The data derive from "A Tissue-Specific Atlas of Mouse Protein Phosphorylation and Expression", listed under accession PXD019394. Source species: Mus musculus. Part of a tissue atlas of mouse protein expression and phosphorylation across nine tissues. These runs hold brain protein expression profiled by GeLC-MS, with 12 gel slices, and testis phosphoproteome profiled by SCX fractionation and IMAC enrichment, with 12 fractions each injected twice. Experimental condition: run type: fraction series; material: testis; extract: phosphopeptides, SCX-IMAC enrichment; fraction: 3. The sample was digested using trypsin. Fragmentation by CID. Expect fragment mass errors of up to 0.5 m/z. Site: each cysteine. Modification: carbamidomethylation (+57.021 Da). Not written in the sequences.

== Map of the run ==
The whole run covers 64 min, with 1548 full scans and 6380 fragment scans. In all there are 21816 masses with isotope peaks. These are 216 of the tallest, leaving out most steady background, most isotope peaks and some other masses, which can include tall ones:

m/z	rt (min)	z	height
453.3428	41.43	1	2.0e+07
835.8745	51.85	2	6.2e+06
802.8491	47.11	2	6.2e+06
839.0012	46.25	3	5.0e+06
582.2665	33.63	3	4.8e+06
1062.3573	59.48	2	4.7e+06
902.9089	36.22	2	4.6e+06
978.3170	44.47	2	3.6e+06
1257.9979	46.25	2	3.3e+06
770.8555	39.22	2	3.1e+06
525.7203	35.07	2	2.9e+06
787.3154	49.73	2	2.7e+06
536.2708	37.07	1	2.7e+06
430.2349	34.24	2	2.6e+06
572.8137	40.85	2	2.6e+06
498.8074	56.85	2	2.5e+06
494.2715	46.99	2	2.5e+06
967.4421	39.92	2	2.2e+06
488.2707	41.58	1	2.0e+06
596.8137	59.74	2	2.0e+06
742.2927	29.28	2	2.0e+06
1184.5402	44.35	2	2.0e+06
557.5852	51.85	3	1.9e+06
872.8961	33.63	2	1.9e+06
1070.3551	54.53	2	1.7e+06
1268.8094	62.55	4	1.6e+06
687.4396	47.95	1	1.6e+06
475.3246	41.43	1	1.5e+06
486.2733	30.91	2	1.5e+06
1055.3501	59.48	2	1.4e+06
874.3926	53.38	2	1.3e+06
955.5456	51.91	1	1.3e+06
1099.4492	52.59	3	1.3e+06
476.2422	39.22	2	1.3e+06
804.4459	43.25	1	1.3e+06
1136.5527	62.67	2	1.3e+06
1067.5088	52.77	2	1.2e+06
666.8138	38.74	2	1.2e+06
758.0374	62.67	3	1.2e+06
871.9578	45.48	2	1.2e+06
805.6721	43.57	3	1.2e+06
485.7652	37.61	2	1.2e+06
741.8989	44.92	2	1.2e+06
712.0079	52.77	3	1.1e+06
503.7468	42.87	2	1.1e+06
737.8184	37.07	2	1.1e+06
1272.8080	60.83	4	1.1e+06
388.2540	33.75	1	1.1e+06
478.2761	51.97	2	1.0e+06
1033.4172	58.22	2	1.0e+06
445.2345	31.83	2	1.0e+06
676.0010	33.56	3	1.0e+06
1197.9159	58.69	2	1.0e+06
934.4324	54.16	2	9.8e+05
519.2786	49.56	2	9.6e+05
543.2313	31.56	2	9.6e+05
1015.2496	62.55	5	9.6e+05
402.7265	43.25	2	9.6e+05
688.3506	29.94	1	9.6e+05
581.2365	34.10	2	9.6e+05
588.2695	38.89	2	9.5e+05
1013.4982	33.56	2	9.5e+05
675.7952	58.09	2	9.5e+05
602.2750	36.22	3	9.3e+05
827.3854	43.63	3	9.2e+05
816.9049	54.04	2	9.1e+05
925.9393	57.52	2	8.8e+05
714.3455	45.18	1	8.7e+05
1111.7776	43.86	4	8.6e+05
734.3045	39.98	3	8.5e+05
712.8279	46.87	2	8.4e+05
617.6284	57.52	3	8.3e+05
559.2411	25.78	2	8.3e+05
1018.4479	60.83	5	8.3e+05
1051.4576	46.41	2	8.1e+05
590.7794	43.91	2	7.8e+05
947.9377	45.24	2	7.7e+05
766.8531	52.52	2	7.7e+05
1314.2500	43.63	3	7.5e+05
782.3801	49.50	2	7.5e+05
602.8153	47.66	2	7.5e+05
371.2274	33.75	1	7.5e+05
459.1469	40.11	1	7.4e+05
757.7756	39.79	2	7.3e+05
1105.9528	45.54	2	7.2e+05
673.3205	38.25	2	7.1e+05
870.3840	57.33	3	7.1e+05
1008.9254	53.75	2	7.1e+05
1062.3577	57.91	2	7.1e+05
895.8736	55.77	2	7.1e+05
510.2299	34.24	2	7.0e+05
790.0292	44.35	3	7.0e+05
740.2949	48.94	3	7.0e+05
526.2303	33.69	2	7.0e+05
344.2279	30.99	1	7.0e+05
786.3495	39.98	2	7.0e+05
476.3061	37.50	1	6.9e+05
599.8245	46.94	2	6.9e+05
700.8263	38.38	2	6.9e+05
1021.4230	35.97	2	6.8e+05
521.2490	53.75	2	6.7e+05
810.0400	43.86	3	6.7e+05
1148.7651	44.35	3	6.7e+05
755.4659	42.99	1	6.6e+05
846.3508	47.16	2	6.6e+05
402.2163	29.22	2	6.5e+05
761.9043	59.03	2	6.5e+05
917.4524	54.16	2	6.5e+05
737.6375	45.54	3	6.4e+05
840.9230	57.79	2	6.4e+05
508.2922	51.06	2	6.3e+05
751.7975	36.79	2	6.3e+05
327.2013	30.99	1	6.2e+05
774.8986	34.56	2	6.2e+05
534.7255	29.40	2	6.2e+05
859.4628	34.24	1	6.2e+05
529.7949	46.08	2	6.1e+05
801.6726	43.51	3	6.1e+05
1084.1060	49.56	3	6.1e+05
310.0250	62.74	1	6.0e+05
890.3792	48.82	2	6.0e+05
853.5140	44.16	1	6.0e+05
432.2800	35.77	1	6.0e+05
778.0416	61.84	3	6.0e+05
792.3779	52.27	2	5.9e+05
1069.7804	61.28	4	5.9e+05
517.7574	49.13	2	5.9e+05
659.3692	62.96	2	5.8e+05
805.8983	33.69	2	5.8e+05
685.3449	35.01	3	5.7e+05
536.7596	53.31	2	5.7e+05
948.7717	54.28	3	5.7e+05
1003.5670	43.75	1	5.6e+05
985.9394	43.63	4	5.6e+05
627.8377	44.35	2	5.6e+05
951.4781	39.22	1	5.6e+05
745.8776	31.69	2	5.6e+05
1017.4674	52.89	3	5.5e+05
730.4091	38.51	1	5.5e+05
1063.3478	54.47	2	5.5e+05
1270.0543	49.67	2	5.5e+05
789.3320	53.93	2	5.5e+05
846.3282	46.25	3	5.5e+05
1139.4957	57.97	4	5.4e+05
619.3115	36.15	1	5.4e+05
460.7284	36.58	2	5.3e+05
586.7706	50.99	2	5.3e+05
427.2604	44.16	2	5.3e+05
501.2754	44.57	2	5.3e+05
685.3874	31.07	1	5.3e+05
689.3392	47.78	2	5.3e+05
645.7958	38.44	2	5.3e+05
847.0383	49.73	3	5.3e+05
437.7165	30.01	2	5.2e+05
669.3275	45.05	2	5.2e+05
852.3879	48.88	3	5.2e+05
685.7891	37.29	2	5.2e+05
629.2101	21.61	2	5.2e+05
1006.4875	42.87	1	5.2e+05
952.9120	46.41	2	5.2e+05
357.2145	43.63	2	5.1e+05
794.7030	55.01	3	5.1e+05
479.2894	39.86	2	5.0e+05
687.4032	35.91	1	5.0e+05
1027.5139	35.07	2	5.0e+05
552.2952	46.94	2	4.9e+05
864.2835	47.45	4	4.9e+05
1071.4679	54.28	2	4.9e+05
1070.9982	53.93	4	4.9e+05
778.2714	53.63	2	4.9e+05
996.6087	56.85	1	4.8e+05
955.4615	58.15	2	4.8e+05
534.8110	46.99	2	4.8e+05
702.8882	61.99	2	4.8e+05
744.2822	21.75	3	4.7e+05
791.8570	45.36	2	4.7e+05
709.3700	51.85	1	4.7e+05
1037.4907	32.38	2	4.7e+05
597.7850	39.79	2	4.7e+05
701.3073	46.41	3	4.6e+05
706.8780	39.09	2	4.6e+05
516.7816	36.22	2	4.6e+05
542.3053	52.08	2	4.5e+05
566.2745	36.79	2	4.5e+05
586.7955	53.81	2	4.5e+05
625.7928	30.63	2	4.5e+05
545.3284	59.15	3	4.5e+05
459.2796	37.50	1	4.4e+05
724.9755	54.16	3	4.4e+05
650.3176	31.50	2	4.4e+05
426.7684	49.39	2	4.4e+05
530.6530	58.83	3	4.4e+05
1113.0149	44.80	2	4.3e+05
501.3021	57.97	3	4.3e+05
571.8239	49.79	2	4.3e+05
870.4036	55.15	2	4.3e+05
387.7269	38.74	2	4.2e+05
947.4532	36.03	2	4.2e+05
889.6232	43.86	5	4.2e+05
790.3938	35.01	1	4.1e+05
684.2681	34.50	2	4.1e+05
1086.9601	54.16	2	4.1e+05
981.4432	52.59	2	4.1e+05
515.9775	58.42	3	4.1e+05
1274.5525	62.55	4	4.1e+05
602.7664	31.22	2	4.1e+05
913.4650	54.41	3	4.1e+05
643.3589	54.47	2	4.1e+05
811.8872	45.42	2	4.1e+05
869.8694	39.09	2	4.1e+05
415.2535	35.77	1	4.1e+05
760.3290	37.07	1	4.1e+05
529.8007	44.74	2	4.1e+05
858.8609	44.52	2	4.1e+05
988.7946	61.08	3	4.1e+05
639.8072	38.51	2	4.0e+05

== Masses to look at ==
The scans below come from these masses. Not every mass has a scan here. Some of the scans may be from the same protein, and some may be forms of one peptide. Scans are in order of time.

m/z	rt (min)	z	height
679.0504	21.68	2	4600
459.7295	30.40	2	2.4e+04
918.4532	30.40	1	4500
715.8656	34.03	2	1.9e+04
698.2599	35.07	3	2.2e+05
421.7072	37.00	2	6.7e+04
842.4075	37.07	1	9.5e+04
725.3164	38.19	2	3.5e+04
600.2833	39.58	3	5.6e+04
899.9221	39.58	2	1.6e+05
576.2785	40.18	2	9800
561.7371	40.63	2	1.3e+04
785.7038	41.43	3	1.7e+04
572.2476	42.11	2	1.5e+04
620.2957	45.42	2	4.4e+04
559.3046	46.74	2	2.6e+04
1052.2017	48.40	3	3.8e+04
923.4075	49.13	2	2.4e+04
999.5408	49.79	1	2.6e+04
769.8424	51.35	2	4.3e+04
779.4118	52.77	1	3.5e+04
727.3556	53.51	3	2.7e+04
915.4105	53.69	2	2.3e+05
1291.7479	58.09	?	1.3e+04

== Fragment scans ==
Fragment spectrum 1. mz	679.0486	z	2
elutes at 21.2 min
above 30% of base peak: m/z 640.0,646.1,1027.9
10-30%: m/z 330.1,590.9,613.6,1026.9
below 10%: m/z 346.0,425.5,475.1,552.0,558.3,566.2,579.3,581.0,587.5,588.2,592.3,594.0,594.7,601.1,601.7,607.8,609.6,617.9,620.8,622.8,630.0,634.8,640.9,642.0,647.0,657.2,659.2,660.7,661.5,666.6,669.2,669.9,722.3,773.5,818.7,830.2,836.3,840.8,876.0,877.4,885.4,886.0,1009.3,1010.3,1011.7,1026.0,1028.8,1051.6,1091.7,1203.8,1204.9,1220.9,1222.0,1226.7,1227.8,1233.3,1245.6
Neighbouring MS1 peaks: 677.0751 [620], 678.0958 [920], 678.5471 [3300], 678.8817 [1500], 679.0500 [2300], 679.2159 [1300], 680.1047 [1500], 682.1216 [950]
Fragment assignments: none made
Putative IDs: none found

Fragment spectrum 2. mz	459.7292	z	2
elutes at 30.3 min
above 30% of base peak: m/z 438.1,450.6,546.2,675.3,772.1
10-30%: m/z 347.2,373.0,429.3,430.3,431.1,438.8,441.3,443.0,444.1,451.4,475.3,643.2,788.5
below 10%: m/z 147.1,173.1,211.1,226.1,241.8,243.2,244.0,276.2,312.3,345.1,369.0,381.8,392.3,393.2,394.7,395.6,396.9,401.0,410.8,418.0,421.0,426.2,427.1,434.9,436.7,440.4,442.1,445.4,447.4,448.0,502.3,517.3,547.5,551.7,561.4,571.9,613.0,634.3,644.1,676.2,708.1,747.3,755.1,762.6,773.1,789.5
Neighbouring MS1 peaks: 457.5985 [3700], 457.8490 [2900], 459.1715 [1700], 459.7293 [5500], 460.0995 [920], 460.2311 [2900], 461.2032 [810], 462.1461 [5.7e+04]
Fragment assignments:
y1+ +K	147.1
y2+ +E	276.2
y3+ +A	347.2
y4+ +Q	475.3
y5+ +A	546.2
y6+ +E	675.3
y7+ +L	788.5
b2+ +(+43.01)-SL	244.0
b3+ +E	373.0
b4+ +A	444.1
b6+ +QA	643.2
b7+ +E	772.1
b2-H2O+	226.1
b4-H2O+	426.2
a3+	345.1
precursor-H2O++	450.6
b6+ iso1	644.1
y6+ iso1	676.2
b7+ iso1	773.1
y7+ iso1	789.5
Putative IDs: {"(+43.01)-SLEAQAEK": "fairly confident"}
Source protein: Tropomyosin alpha-1 chain (Tpm1, P58771) (or a close relative)

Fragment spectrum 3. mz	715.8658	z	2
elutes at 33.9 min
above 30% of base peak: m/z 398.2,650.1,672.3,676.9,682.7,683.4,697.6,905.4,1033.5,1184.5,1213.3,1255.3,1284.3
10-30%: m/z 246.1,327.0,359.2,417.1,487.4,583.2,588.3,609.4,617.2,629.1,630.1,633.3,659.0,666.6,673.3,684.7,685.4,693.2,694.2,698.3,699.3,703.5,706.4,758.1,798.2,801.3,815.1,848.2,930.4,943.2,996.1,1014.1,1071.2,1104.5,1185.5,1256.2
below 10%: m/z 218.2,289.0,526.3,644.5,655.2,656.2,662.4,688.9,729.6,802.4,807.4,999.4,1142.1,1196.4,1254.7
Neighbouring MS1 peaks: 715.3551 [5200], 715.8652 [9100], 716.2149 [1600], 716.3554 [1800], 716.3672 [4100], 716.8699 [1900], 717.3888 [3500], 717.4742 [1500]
Fragment assignments:
y2+ +AK	218.2
y3+ +A	289.0
y4+ +Q	417.1
y6+ +SE	633.3
y9+ +GQS	905.4
y10+ +Q	1033.5
y11+ +A	1104.5
y12++ +L	609.4
y13++ +V	659.0
b4+	398.2
b5+ +Q	526.3
b6+ +G	583.2
b8+ +QS	798.2
b12-NH3+	1196.4
Putative IDs: {"(+43.01)-AVLAQGQSSEQAAK": "fairly confident"}
Source protein: Protein deacetylase HDAC6 (Hdac6, Q9Z2V5)

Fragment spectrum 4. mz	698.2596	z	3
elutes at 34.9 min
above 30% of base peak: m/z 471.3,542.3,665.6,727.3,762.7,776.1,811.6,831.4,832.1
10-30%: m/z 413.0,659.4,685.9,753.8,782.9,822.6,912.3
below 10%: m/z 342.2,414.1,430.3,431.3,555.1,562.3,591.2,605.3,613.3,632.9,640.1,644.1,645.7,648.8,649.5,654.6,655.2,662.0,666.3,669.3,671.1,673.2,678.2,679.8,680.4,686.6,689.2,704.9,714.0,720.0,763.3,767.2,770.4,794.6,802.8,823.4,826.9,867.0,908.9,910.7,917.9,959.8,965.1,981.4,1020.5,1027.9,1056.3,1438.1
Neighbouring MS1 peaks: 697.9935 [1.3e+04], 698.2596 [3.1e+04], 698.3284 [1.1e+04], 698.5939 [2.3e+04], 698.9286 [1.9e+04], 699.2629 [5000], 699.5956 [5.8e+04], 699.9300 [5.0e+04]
Fragment assignments:
y4+	471.3
y5+ +A	542.3
y7+ +DI	770.4
y10++ +S(+79.97)DE	591.2
b7+	912.3
b12++	776.1
b16++	959.8
b8-H3PO4+	981.4
b10-H3PO4++	613.3
b11-H3PO4++	671.1
b12-H3PO4++	727.3
b12-H2O++	767.2
b13-H3PO4++	762.7
b16-H3PO4++	910.7
b14-H3PO4++ or b13++	811.6
precursor-H3PO4+++	665.6
Putative IDs: {"HS(+79.97)SLPT(+79.97)ES(+79.97)DEDIAPAQR": "tentative", "HSS(+79.97)LPT(+79.97)ES(+79.97)DEDIAPAQR": "tentative"}
The fragments leave the site open.
Source protein: AP-3 complex subunit delta-1 (Ap3d1, O54774)

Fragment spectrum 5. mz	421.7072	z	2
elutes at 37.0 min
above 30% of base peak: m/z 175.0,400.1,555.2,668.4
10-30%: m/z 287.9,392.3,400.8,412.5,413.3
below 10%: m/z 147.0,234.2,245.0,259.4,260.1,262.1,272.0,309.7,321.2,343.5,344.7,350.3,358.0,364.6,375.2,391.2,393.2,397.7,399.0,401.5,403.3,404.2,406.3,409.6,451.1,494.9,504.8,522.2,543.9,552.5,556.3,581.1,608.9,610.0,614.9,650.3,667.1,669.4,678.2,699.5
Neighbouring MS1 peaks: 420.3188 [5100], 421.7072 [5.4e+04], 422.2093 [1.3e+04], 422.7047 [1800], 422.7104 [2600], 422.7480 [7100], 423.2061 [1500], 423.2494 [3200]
Fragment assignments:
y2+ +SK	234.2
y3+ +S	321.2
y4+ +A	392.3
y5+ +Y	555.2
y6+ +I	668.4
b1+ +(+43.01)-M	175.0
b2+ +I	287.9
b3+ +Y	451.1
b4+ +A	522.2
b6-H2O+	678.2
precursor-H2O++	412.5
y4+ iso1	393.2
y5+ iso1	556.3
y6+ iso1	669.4
Putative IDs: {"(+43.01)-MIYASSK": "fairly confident"}
Source protein: Cofilin-2 (Cfl2, P45591) (or a close relative)

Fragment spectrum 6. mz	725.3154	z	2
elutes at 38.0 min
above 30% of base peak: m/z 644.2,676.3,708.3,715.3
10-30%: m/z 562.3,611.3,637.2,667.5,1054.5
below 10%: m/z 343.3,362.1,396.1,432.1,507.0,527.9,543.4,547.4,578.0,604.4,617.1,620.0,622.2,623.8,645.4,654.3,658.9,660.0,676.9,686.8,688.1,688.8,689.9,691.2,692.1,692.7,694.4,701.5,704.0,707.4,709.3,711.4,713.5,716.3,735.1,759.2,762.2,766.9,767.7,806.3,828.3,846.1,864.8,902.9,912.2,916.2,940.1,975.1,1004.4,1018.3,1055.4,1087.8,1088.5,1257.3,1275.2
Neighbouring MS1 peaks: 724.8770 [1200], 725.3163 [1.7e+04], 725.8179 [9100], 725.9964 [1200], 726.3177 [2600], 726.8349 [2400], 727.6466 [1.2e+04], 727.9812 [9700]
Fragment assignments:
y4+	432.1
y6+ +PD	644.2
y7+ +A	715.3
y8+ +L	828.3
y10+ +PE	1054.5
y11++ +S(+79.97)	611.3
b3+ +DLS(+79.97)	396.1
b5+ +PE	622.2
b7+ +LA	806.3
b9+ +PD	1018.3
y11-H3PO4++	562.3
b6-H3PO4+	637.2
b7-H3PO4+	708.3
precursor-H3PO4++	676.3
y6+ iso1	645.4
b7-H3PO4+ iso1	709.3
y10+ iso1	1055.4
Putative IDs: {"DLS(+79.97)PELAPDEGAR": "confident"}
Source protein: Bromo adjacent homology domain-containing 1 protein (Bahd1, Q497V6)

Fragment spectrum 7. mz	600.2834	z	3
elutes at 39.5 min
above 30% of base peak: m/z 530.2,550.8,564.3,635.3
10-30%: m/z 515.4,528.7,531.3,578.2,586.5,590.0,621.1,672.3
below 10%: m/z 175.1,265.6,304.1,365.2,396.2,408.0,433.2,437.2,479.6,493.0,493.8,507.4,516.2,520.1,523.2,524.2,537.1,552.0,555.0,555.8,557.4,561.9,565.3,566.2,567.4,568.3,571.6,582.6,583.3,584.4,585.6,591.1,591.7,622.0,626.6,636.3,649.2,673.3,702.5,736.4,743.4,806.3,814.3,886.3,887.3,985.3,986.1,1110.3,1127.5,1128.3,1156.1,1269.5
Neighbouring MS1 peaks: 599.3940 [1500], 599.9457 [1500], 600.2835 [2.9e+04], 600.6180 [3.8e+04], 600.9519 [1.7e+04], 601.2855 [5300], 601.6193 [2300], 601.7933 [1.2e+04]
Fragment assignments:
y1+ +R	175.1
y2+ +E	304.1
y3+ +E	433.2
y4+ +P	530.2
y4++	265.6
y6+ +AA	672.3
y7+ +A	743.4
y8+ +A	814.3
y12++	590.0
y15++ +PGA	702.5
b6+	621.1
b9+ +PPA	886.3
b10+ +V	985.3
b11++ +A	528.7
b12+ +A	1127.5
b12++	564.3
b14+ +AA	1269.5
b14++	635.3
y5-H2O+	583.3
b6-H3PO4+	523.2
b12-H3PO4++	515.4
b13-H3PO4++	550.8
b14-H3PO4++	586.5
precursor-H3PO4+++	567.4
b6-H3PO4+ iso1	524.2
y4+ iso1	531.3
b6+ iso1	622.0
y6+ iso1	673.3
b9+ iso1	887.3
b10+ iso1	986.1
Putative IDs: {"DLS(+79.97)PGAPPAVAAAAPEER": "confident"}
Source protein: Probable E3 ubiquitin-protein ligase HECTD2 (Hectd2, Q8CDU6)

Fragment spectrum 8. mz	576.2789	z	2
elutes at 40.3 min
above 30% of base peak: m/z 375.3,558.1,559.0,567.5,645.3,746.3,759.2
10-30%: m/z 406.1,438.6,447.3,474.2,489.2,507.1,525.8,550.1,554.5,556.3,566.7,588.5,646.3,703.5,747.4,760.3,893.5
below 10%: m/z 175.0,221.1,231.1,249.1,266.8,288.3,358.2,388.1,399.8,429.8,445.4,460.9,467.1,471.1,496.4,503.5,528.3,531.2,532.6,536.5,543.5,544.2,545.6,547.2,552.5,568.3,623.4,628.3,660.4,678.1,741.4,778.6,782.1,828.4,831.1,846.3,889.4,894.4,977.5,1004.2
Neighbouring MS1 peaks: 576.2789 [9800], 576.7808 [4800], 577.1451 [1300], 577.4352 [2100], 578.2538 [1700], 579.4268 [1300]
Fragment assignments: none made
Putative IDs: unassigned

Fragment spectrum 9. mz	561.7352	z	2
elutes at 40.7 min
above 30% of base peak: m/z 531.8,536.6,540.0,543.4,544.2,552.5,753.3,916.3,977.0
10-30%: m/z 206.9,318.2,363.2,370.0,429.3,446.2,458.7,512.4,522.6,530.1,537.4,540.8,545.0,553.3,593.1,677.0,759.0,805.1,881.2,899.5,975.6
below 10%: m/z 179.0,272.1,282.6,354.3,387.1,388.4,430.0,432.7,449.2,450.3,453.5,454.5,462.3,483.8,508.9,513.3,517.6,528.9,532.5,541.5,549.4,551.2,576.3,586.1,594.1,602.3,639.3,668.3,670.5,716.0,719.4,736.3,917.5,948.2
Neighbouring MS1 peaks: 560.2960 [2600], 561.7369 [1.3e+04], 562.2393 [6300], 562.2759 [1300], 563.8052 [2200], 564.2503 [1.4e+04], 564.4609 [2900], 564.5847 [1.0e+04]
Fragment assignments:
y3+ +GNK	318.2
y4+ +Q	446.2
y5+ +F	593.1
y6+ +C	753.3
y7+ +Y	916.3
y7++	458.7
b1+ +(+43.01)-Y	206.9
b2+ +Y	370.0
b3+ +C	530.1
b4+ +F	677.0
b5+ +Q	805.1
y6-NH3+	736.3
a1+	179.0
a7+	948.2
precursor-H2O++	552.5
y5+ iso1	594.1
y7+ iso1	917.5
Putative IDs: {"(+43.01)-YYCFQGNK": "fairly confident"}
Source protein: Hemopexin (Hpx, Q91X72)

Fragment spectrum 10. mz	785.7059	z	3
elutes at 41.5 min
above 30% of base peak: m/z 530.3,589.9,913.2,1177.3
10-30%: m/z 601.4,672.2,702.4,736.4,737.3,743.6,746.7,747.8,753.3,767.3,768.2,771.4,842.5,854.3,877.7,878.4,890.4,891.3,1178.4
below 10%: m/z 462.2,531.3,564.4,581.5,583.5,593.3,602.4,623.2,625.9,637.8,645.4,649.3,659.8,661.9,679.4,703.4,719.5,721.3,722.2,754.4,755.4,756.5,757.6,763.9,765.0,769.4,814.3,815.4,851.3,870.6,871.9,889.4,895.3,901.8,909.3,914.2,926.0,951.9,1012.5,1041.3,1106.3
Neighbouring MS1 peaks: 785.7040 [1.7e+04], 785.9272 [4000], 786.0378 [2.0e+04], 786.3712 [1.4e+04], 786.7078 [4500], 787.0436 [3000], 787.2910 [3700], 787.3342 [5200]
Compared with scan 7, the neutral mass is about 556.27 Da heavier. Shared peaks include scan 7's y4+, y6+, y8+, y12++ and y15++. Moved by the same mass, divided by the ion's charge: scan 7's b6+ to 1177.3 (b11+ here), b12++ to 842.5 (b17++ here).
Fragment assignments:
y4+	530.3
y5+ +A	601.4
y6+ +A	672.2
y8+ +AA	814.3
y12++	589.9
y15++ +PGA	702.4
b10+	1106.3
b11+ +A	1177.3
b15++	771.4
b17++ +AA	842.5
b18++ +A	877.7
b7-H3PO4+	767.3
b8-H3PO4+	854.3
y9+ or b19++	913.2
precursor-H3PO4+++	753.3
y4+ iso1	531.3
y5+ iso1	602.4
b11+ iso1	1178.4
Putative IDs: {"(+42.01)-S(+79.97)EAARDLSPGAPPAVAAAAPEER": "tentative", "(+42.01)-SEAARDLS(+79.97)PGAPPAVAAAAPEER": "tentative"}
The fragments leave the site open.
Source protein: Probable E3 ubiquitin-protein ligase HECTD2 (Hectd2, Q8CDU6)

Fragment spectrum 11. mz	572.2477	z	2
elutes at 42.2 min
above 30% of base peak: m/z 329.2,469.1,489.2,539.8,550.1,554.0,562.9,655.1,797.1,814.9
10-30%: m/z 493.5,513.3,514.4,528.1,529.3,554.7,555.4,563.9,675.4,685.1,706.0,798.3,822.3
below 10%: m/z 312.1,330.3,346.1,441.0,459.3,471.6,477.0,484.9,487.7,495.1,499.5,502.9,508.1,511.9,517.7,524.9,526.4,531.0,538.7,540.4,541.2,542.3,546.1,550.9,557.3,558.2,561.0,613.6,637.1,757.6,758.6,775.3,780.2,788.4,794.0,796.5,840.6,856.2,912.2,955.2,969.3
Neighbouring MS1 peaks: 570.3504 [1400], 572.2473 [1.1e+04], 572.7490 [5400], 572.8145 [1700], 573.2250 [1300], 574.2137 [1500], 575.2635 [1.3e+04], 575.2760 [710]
Fragment assignments:
y3+ +PGR	329.2
y4+ +C	489.2
y6+ +VS	675.4
y7+ +F	822.3
y8++ +Y	493.5
b3+ +(+43.01)-DYF	469.1
b5+ +VS	655.1
b7+ +CP	912.2
b8+ +G	969.3
y3-NH3+	312.1
y5-H2O+	558.2
b4-H2O+	550.1
b5-H2O+	637.1
a3+	441.0
precursor-H2O++	562.9
Putative IDs: {"(+43.01)-DYFVSCPGR": "fairly confident"}
Source protein: Hemopexin (Hpx, Q91X72)

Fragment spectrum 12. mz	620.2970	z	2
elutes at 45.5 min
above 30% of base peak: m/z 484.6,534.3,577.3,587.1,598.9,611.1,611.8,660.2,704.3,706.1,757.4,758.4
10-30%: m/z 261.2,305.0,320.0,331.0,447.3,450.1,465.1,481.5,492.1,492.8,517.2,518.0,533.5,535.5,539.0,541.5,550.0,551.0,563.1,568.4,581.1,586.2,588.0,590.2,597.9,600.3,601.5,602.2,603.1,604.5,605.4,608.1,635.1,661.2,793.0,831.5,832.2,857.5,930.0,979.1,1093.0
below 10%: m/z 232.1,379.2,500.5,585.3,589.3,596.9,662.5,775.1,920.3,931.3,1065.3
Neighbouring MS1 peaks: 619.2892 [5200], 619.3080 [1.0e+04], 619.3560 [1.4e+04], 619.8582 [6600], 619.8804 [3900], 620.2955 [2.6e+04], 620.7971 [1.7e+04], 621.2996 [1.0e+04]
Fragment assignments:
y2+ +NK	261.2
y4+ +GE	447.3
y5+ +S	534.3
y6+ +A	605.4
y7+ +V	704.3
y9+ +SE	920.3
b2+ +(+43.01)-YL	320.0
b6+	706.1
a3+	379.2
y5-NH3+ or y10++	517.2
precursor-H2O++	611.1
Putative IDs: {"(+43.01)-YLSEVASGENK": "fairly confident"}
Source protein: 14-3-3 protein beta/alpha (Ywhab, Q9CQV8)

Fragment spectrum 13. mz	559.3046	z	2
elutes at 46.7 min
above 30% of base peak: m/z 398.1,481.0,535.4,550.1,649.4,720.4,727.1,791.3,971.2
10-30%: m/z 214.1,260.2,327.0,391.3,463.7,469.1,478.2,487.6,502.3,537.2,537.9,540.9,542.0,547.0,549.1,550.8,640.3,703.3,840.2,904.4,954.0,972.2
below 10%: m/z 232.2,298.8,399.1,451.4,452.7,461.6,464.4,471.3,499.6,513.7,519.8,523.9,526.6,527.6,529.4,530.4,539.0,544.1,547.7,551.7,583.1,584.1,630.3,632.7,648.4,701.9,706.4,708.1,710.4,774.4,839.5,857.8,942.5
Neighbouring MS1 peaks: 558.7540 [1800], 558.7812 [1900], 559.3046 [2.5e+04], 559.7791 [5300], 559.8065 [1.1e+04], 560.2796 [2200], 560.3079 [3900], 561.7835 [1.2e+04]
Fragment assignments:
y2+ +LK	260.2
y3+ +M	391.3
y4+ +S	478.2
y5+ +G	535.4
y6+ +N	649.4
y7+ +A	720.4
y8+ +A	791.3
y9+ +L	904.4
y9++	452.7
y10++ +V	502.3
b2+ +(+43.01)-AV	214.1
b3+ +L	327.0
b4+ +A	398.1
b5+ +A	469.1
b6+ +N	583.1
b7+ +G	640.3
b8+ +S	727.1
y7-NH3+	703.3
y8-NH3+	774.4
b8-NH3+	710.4
b9-H2O+	840.2
precursor-H2O++	550.1
b4+ iso1	399.1
Putative IDs: {"(+43.01)-AVLAANGSMLK": "fairly confident"}
Source protein: 3 beta-hydroxysteroid dehydrogenase/Delta 5-->4-isomerase type 1 (Hsd3b1, P24815) (or a close relative)

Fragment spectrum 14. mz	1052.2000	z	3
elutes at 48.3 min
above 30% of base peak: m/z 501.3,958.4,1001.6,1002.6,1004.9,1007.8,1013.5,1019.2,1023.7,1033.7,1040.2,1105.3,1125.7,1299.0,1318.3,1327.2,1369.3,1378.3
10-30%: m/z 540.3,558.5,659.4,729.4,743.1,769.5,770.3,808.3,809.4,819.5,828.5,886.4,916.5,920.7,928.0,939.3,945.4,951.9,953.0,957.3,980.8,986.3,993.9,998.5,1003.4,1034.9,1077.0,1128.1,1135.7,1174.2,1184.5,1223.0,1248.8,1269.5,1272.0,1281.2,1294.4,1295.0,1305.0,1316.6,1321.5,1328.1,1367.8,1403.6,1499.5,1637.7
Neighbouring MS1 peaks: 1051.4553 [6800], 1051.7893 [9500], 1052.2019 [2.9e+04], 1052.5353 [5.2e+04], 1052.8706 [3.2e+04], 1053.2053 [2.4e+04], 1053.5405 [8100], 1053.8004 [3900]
Fragment assignments:
y4+	501.3
y6+ +TG	659.4
y8+ +VQ	886.4
y9+ +A	957.3
y17++	828.5
y19++ +AQ	928.0
y28++	1367.8
b9+	986.3
b21++	1013.5
b25++	1184.5
b26++ +Q	1248.8
b27++ +T	1299.0
b29++ +GT	1378.3
y5-H2O+	540.3
y7-H2O+	769.5
y17-H2O++	819.5
b10-H3PO4+	1001.6
b22-H2O++	1040.2
b29-H2O++	1369.3
y5+ or b12-H3PO4++	558.5
precursor-H3PO4+++	1019.2
Putative IDs: {"S(+79.97)PGVQPQLVLGGSAQPASLGTATAVQTGTPQR": "fairly confident", "SPGVQPQLVLGGS(+79.97)AQPASLGTATAVQTGTPQR": "doubtful"}
The fragments leave the site open.
Source protein: TATA-box binding protein associated factor 4 (Taf4, E9QAP7)

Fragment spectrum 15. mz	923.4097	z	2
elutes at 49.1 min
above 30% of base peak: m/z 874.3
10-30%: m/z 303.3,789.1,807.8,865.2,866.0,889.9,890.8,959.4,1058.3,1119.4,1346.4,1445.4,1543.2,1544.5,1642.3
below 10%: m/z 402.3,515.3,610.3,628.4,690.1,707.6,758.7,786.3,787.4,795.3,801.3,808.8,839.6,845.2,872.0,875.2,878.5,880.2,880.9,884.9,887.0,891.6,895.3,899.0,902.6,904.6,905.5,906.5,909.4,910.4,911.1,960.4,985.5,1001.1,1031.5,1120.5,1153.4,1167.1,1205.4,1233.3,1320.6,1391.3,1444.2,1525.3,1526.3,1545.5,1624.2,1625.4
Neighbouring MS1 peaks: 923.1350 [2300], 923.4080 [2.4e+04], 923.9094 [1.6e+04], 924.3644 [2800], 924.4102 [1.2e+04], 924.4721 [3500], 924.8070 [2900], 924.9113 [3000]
Fragment assignments:
y4+	402.3
y5+ +L	515.3
y8+ +SGW	845.2
y9+ +N	959.4
y10+ +V	1058.3
y11+ +M(+15.99)	1205.4
y13+ +AD	1391.3
b8+	887.0
b9+ +N	1001.1
b13+	1444.2
b14+ +V	1543.2
b15+ +V	1642.3
y15-H3PO4++	795.3
b7-H3PO4+	690.1
b8-H3PO4+	789.1
b12-H3PO4+	1233.3
b13-H3PO4+	1346.4
b14-H3PO4+	1445.4
b14-H2O+	1525.3
b15-NH3+	1625.4
precursor-H3PO4++	874.3
y9+ iso1	960.4
Putative IDs: {"SAT(+79.97)DADM(+15.99)VNSGWLVVGK": "tentative", "S(+79.97)ATDADM(+15.99)VNSGWLVVGK": "tentative"}
The fragments leave the site open.
Source protein: Golgi-specific brefeldin A-resistance guanine nucleotide exchange factor 1 (Gbf1, Q6DFZ1)

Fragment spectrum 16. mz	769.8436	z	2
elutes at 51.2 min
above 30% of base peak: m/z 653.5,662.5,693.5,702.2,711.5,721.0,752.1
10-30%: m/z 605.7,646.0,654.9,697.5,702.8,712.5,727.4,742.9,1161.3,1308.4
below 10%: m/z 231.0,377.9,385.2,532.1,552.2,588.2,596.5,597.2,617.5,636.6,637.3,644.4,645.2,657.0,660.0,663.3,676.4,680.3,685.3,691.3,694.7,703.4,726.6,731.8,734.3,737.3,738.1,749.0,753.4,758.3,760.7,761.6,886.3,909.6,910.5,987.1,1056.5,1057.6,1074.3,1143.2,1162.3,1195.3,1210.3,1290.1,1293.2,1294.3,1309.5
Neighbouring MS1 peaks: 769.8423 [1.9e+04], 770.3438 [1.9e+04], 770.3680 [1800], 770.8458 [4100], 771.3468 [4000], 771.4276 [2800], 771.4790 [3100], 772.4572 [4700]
Fragment assignments:
y2+ +LV	231.0
y5+ +SSF	552.2
y6+ +T	653.5
y8+ +KQ	909.6
b6+	758.3
b7+ +Q	886.3
b9+ +TS	1074.3
b10+ +S	1161.3
b11+ +F	1308.4
b11++	654.9
b12++ +L	711.5
b4-H3PO4+	385.2
b5-H3PO4+	532.1
b11-H3PO4++	605.7
b12-H3PO4++	662.5
precursor-H3PO4++	721.0
y8+ iso1	910.5
b10+ iso1	1162.3
b11+ iso1	1309.5
Putative IDs: {"S(+79.97)EGEFKQTSSFLV": "confident"}
Source protein: Junctional adhesion molecule A (F11r, O88792)

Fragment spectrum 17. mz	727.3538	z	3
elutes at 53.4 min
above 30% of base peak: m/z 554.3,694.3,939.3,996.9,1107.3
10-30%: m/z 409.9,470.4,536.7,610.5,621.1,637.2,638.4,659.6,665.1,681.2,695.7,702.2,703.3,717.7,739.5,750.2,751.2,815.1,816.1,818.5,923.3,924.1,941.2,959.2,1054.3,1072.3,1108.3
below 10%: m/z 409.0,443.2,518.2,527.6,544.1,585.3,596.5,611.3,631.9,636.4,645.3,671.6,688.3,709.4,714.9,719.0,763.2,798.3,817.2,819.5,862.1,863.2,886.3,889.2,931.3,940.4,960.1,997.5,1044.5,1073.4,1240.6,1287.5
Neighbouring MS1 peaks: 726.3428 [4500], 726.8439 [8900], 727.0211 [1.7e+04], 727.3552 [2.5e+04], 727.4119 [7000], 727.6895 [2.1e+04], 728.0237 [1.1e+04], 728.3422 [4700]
Fragment assignments:
y8+	939.3
y10+ +PA	1107.3
y10++	554.3
y11++ +L	610.5
y13++ +AV	695.7
y14++ +S	739.5
y18++	923.3
y19++ +F	996.9
b7+	702.2
b11+	1072.3
b11++	536.7
b13+ +PA	1240.6
b13++	621.1
b11-H2O++	527.6
b10+ or b19-H2O++	959.2
precursor-H3PO4+++	694.3
y8+ iso1	940.4
b11+ iso1	1073.4
y10+ iso1	1108.3
Putative IDs: {"SVFPATVSAVLPAPS(+79.97)PCSSPK selected as M+1": "tentative", "SVFPATVSAVLPAPSPCSS(+79.97)PK selected as M+1": "tentative", "SVFPATVSAVLPAPSPCS(+79.97)SPK selected as M+1": "doubtful"}
The fragments leave the site open.
Source protein: Serine/threonine-protein kinase D3 (Prkd3, Q8K1Y2)

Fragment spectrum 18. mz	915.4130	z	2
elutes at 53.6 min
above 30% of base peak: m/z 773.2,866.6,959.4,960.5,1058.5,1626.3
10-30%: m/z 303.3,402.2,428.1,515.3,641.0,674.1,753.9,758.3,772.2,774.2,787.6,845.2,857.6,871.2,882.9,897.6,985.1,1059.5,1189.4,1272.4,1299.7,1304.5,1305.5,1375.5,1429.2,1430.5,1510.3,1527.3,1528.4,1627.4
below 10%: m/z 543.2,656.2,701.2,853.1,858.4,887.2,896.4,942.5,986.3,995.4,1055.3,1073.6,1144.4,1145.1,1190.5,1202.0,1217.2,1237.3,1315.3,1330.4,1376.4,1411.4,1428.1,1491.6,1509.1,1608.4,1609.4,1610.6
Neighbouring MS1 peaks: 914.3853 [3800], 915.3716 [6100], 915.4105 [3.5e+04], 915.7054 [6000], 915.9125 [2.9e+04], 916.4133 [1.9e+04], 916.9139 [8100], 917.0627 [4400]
Fragment assignments:
y3+ +VGK	303.3
y4+ +V	402.2
y5+ +L	515.3
y6+ +W	701.2
y7+ +G	758.3
y8+ +S	845.2
y9+ +N	959.4
y10+ +V	1058.5
y11+ +M	1189.4
y12+ +D	1304.5
y13+ +A	1375.5
b6+	641.0
b7+ +M	772.2
b8+ +V	871.2
b9+ +N	985.1
b12+ +SGW	1315.3
b13+ +L	1428.1
b14+ +V	1527.3
b15+ +V	1626.3
y9-NH3+	942.5
b5-H3PO4+	428.1
b6-H3PO4+	543.2
b7-H3PO4+	674.1
b7-H2O+	753.9
b8-H3PO4+	773.2
b8-H2O+	853.1
b9-H3PO4+	887.2
b10-NH3+	1055.3
b12-H3PO4+	1217.2
b13-H3PO4+	1330.4
b13-NH3+	1411.4
b14-NH3+	1510.3
b15-H2O+	1608.4
b15-NH3+	1609.4
precursor-H3PO4++	866.6
b8-H3PO4+ iso1	774.2
y9+ iso1	960.5
b9+ iso1	986.3
y10+ iso1	1059.5
y11+ iso1	1190.5
y12+ iso1	1305.5
y13+ iso1	1376.4
b14+ iso1	1528.4
b15+ iso1	1627.4
Putative IDs: {"SAT(+79.97)DADMVNSGWLVVGK": "leaning", "S(+79.97)ATDADMVNSGWLVVGK": "doubtful"}
The fragments leave the site open.
Source protein: Golgi-specific brefeldin A-resistance guanine nucleotide exchange factor 1 (Gbf1, Q6DFZ1)

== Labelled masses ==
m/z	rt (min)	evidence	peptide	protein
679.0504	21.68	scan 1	unknown	-
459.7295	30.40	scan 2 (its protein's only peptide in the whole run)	(+43.01)-SLEAQAEK	Tpm1 (or a close relative) (rests on one peptide)
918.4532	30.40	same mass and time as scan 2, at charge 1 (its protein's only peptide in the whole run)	(+43.01)-SLEAQAEK	Tpm1 (or a close relative) (rests on one peptide)
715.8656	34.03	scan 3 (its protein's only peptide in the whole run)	(+43.01)-AVLAQGQSSEQAAK	Hdac6 (rests on one peptide)
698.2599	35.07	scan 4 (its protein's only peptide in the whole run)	HS(+79.97)SLPT(+79.97)ES(+79.97)DEDIAPAQR (site uncertain)	Ap3d1 (rests on one peptide)
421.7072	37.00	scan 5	(+43.01)-MIYASSK	Cfl2 (or a close relative)
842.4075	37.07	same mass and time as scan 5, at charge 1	(+43.01)-MIYASSK	Cfl2 (or a close relative)
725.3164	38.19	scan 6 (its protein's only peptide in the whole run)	DLS(+79.97)PELAPDEGAR	Bahd1 (rests on one peptide)
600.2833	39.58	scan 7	DLS(+79.97)PGAPPAVAAAAPEER	Hectd2
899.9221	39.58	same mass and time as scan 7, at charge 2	DLS(+79.97)PGAPPAVAAAAPEER	Hectd2
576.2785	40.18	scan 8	unknown	-
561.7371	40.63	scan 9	(+43.01)-YYCFQGNK	Hpx
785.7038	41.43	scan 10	(+42.01)-S(+79.97)EAARDLSPGAPPAVAAAAPEER (site uncertain)	Hectd2
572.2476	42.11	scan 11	(+43.01)-DYFVSCPGR	Hpx
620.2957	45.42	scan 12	(+43.01)-YLSEVASGENK	Ywhab
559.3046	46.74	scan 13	(+43.01)-AVLAANGSMLK	Hsd3b1 (or a close relative)
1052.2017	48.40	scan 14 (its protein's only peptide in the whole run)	S(+79.97)PGVQPQLVLGGSAQPASLGTATAVQTGTPQR (site uncertain)	Taf4 (rests on one peptide)
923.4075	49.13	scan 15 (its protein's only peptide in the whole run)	SAT(+79.97)DADM(+15.99)VNSGWLVVGK (site uncertain)	Gbf1 (rests on one peptide)
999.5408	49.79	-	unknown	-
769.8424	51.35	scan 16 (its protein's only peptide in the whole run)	S(+79.97)EGEFKQTSSFLV	F11r (rests on one peptide)
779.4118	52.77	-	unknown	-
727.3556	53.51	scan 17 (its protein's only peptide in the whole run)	SVFPATVSAVLPAPS(+79.97)PCSSPK selected as M+1 (site uncertain)	Prkd3 (rests on one peptide)
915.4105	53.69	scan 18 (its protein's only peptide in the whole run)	SAT(+79.97)DADMVNSGWLVVGK (site uncertain)	Gbf1 (rests on one peptide)
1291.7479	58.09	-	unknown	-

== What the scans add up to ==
- Scans 7 and 10: 2 peptides of Probable E3 ubiquitin-protein ligase HECTD2 (Hectd2, Q8CDU6). These scans cover residues 2-24 of its 774 residues.
- Scans 9 and 11: 2 peptides of Hemopexin (Hpx, Q91X72). These scans cover residues 197-204 and 225-233 of its 460 residues.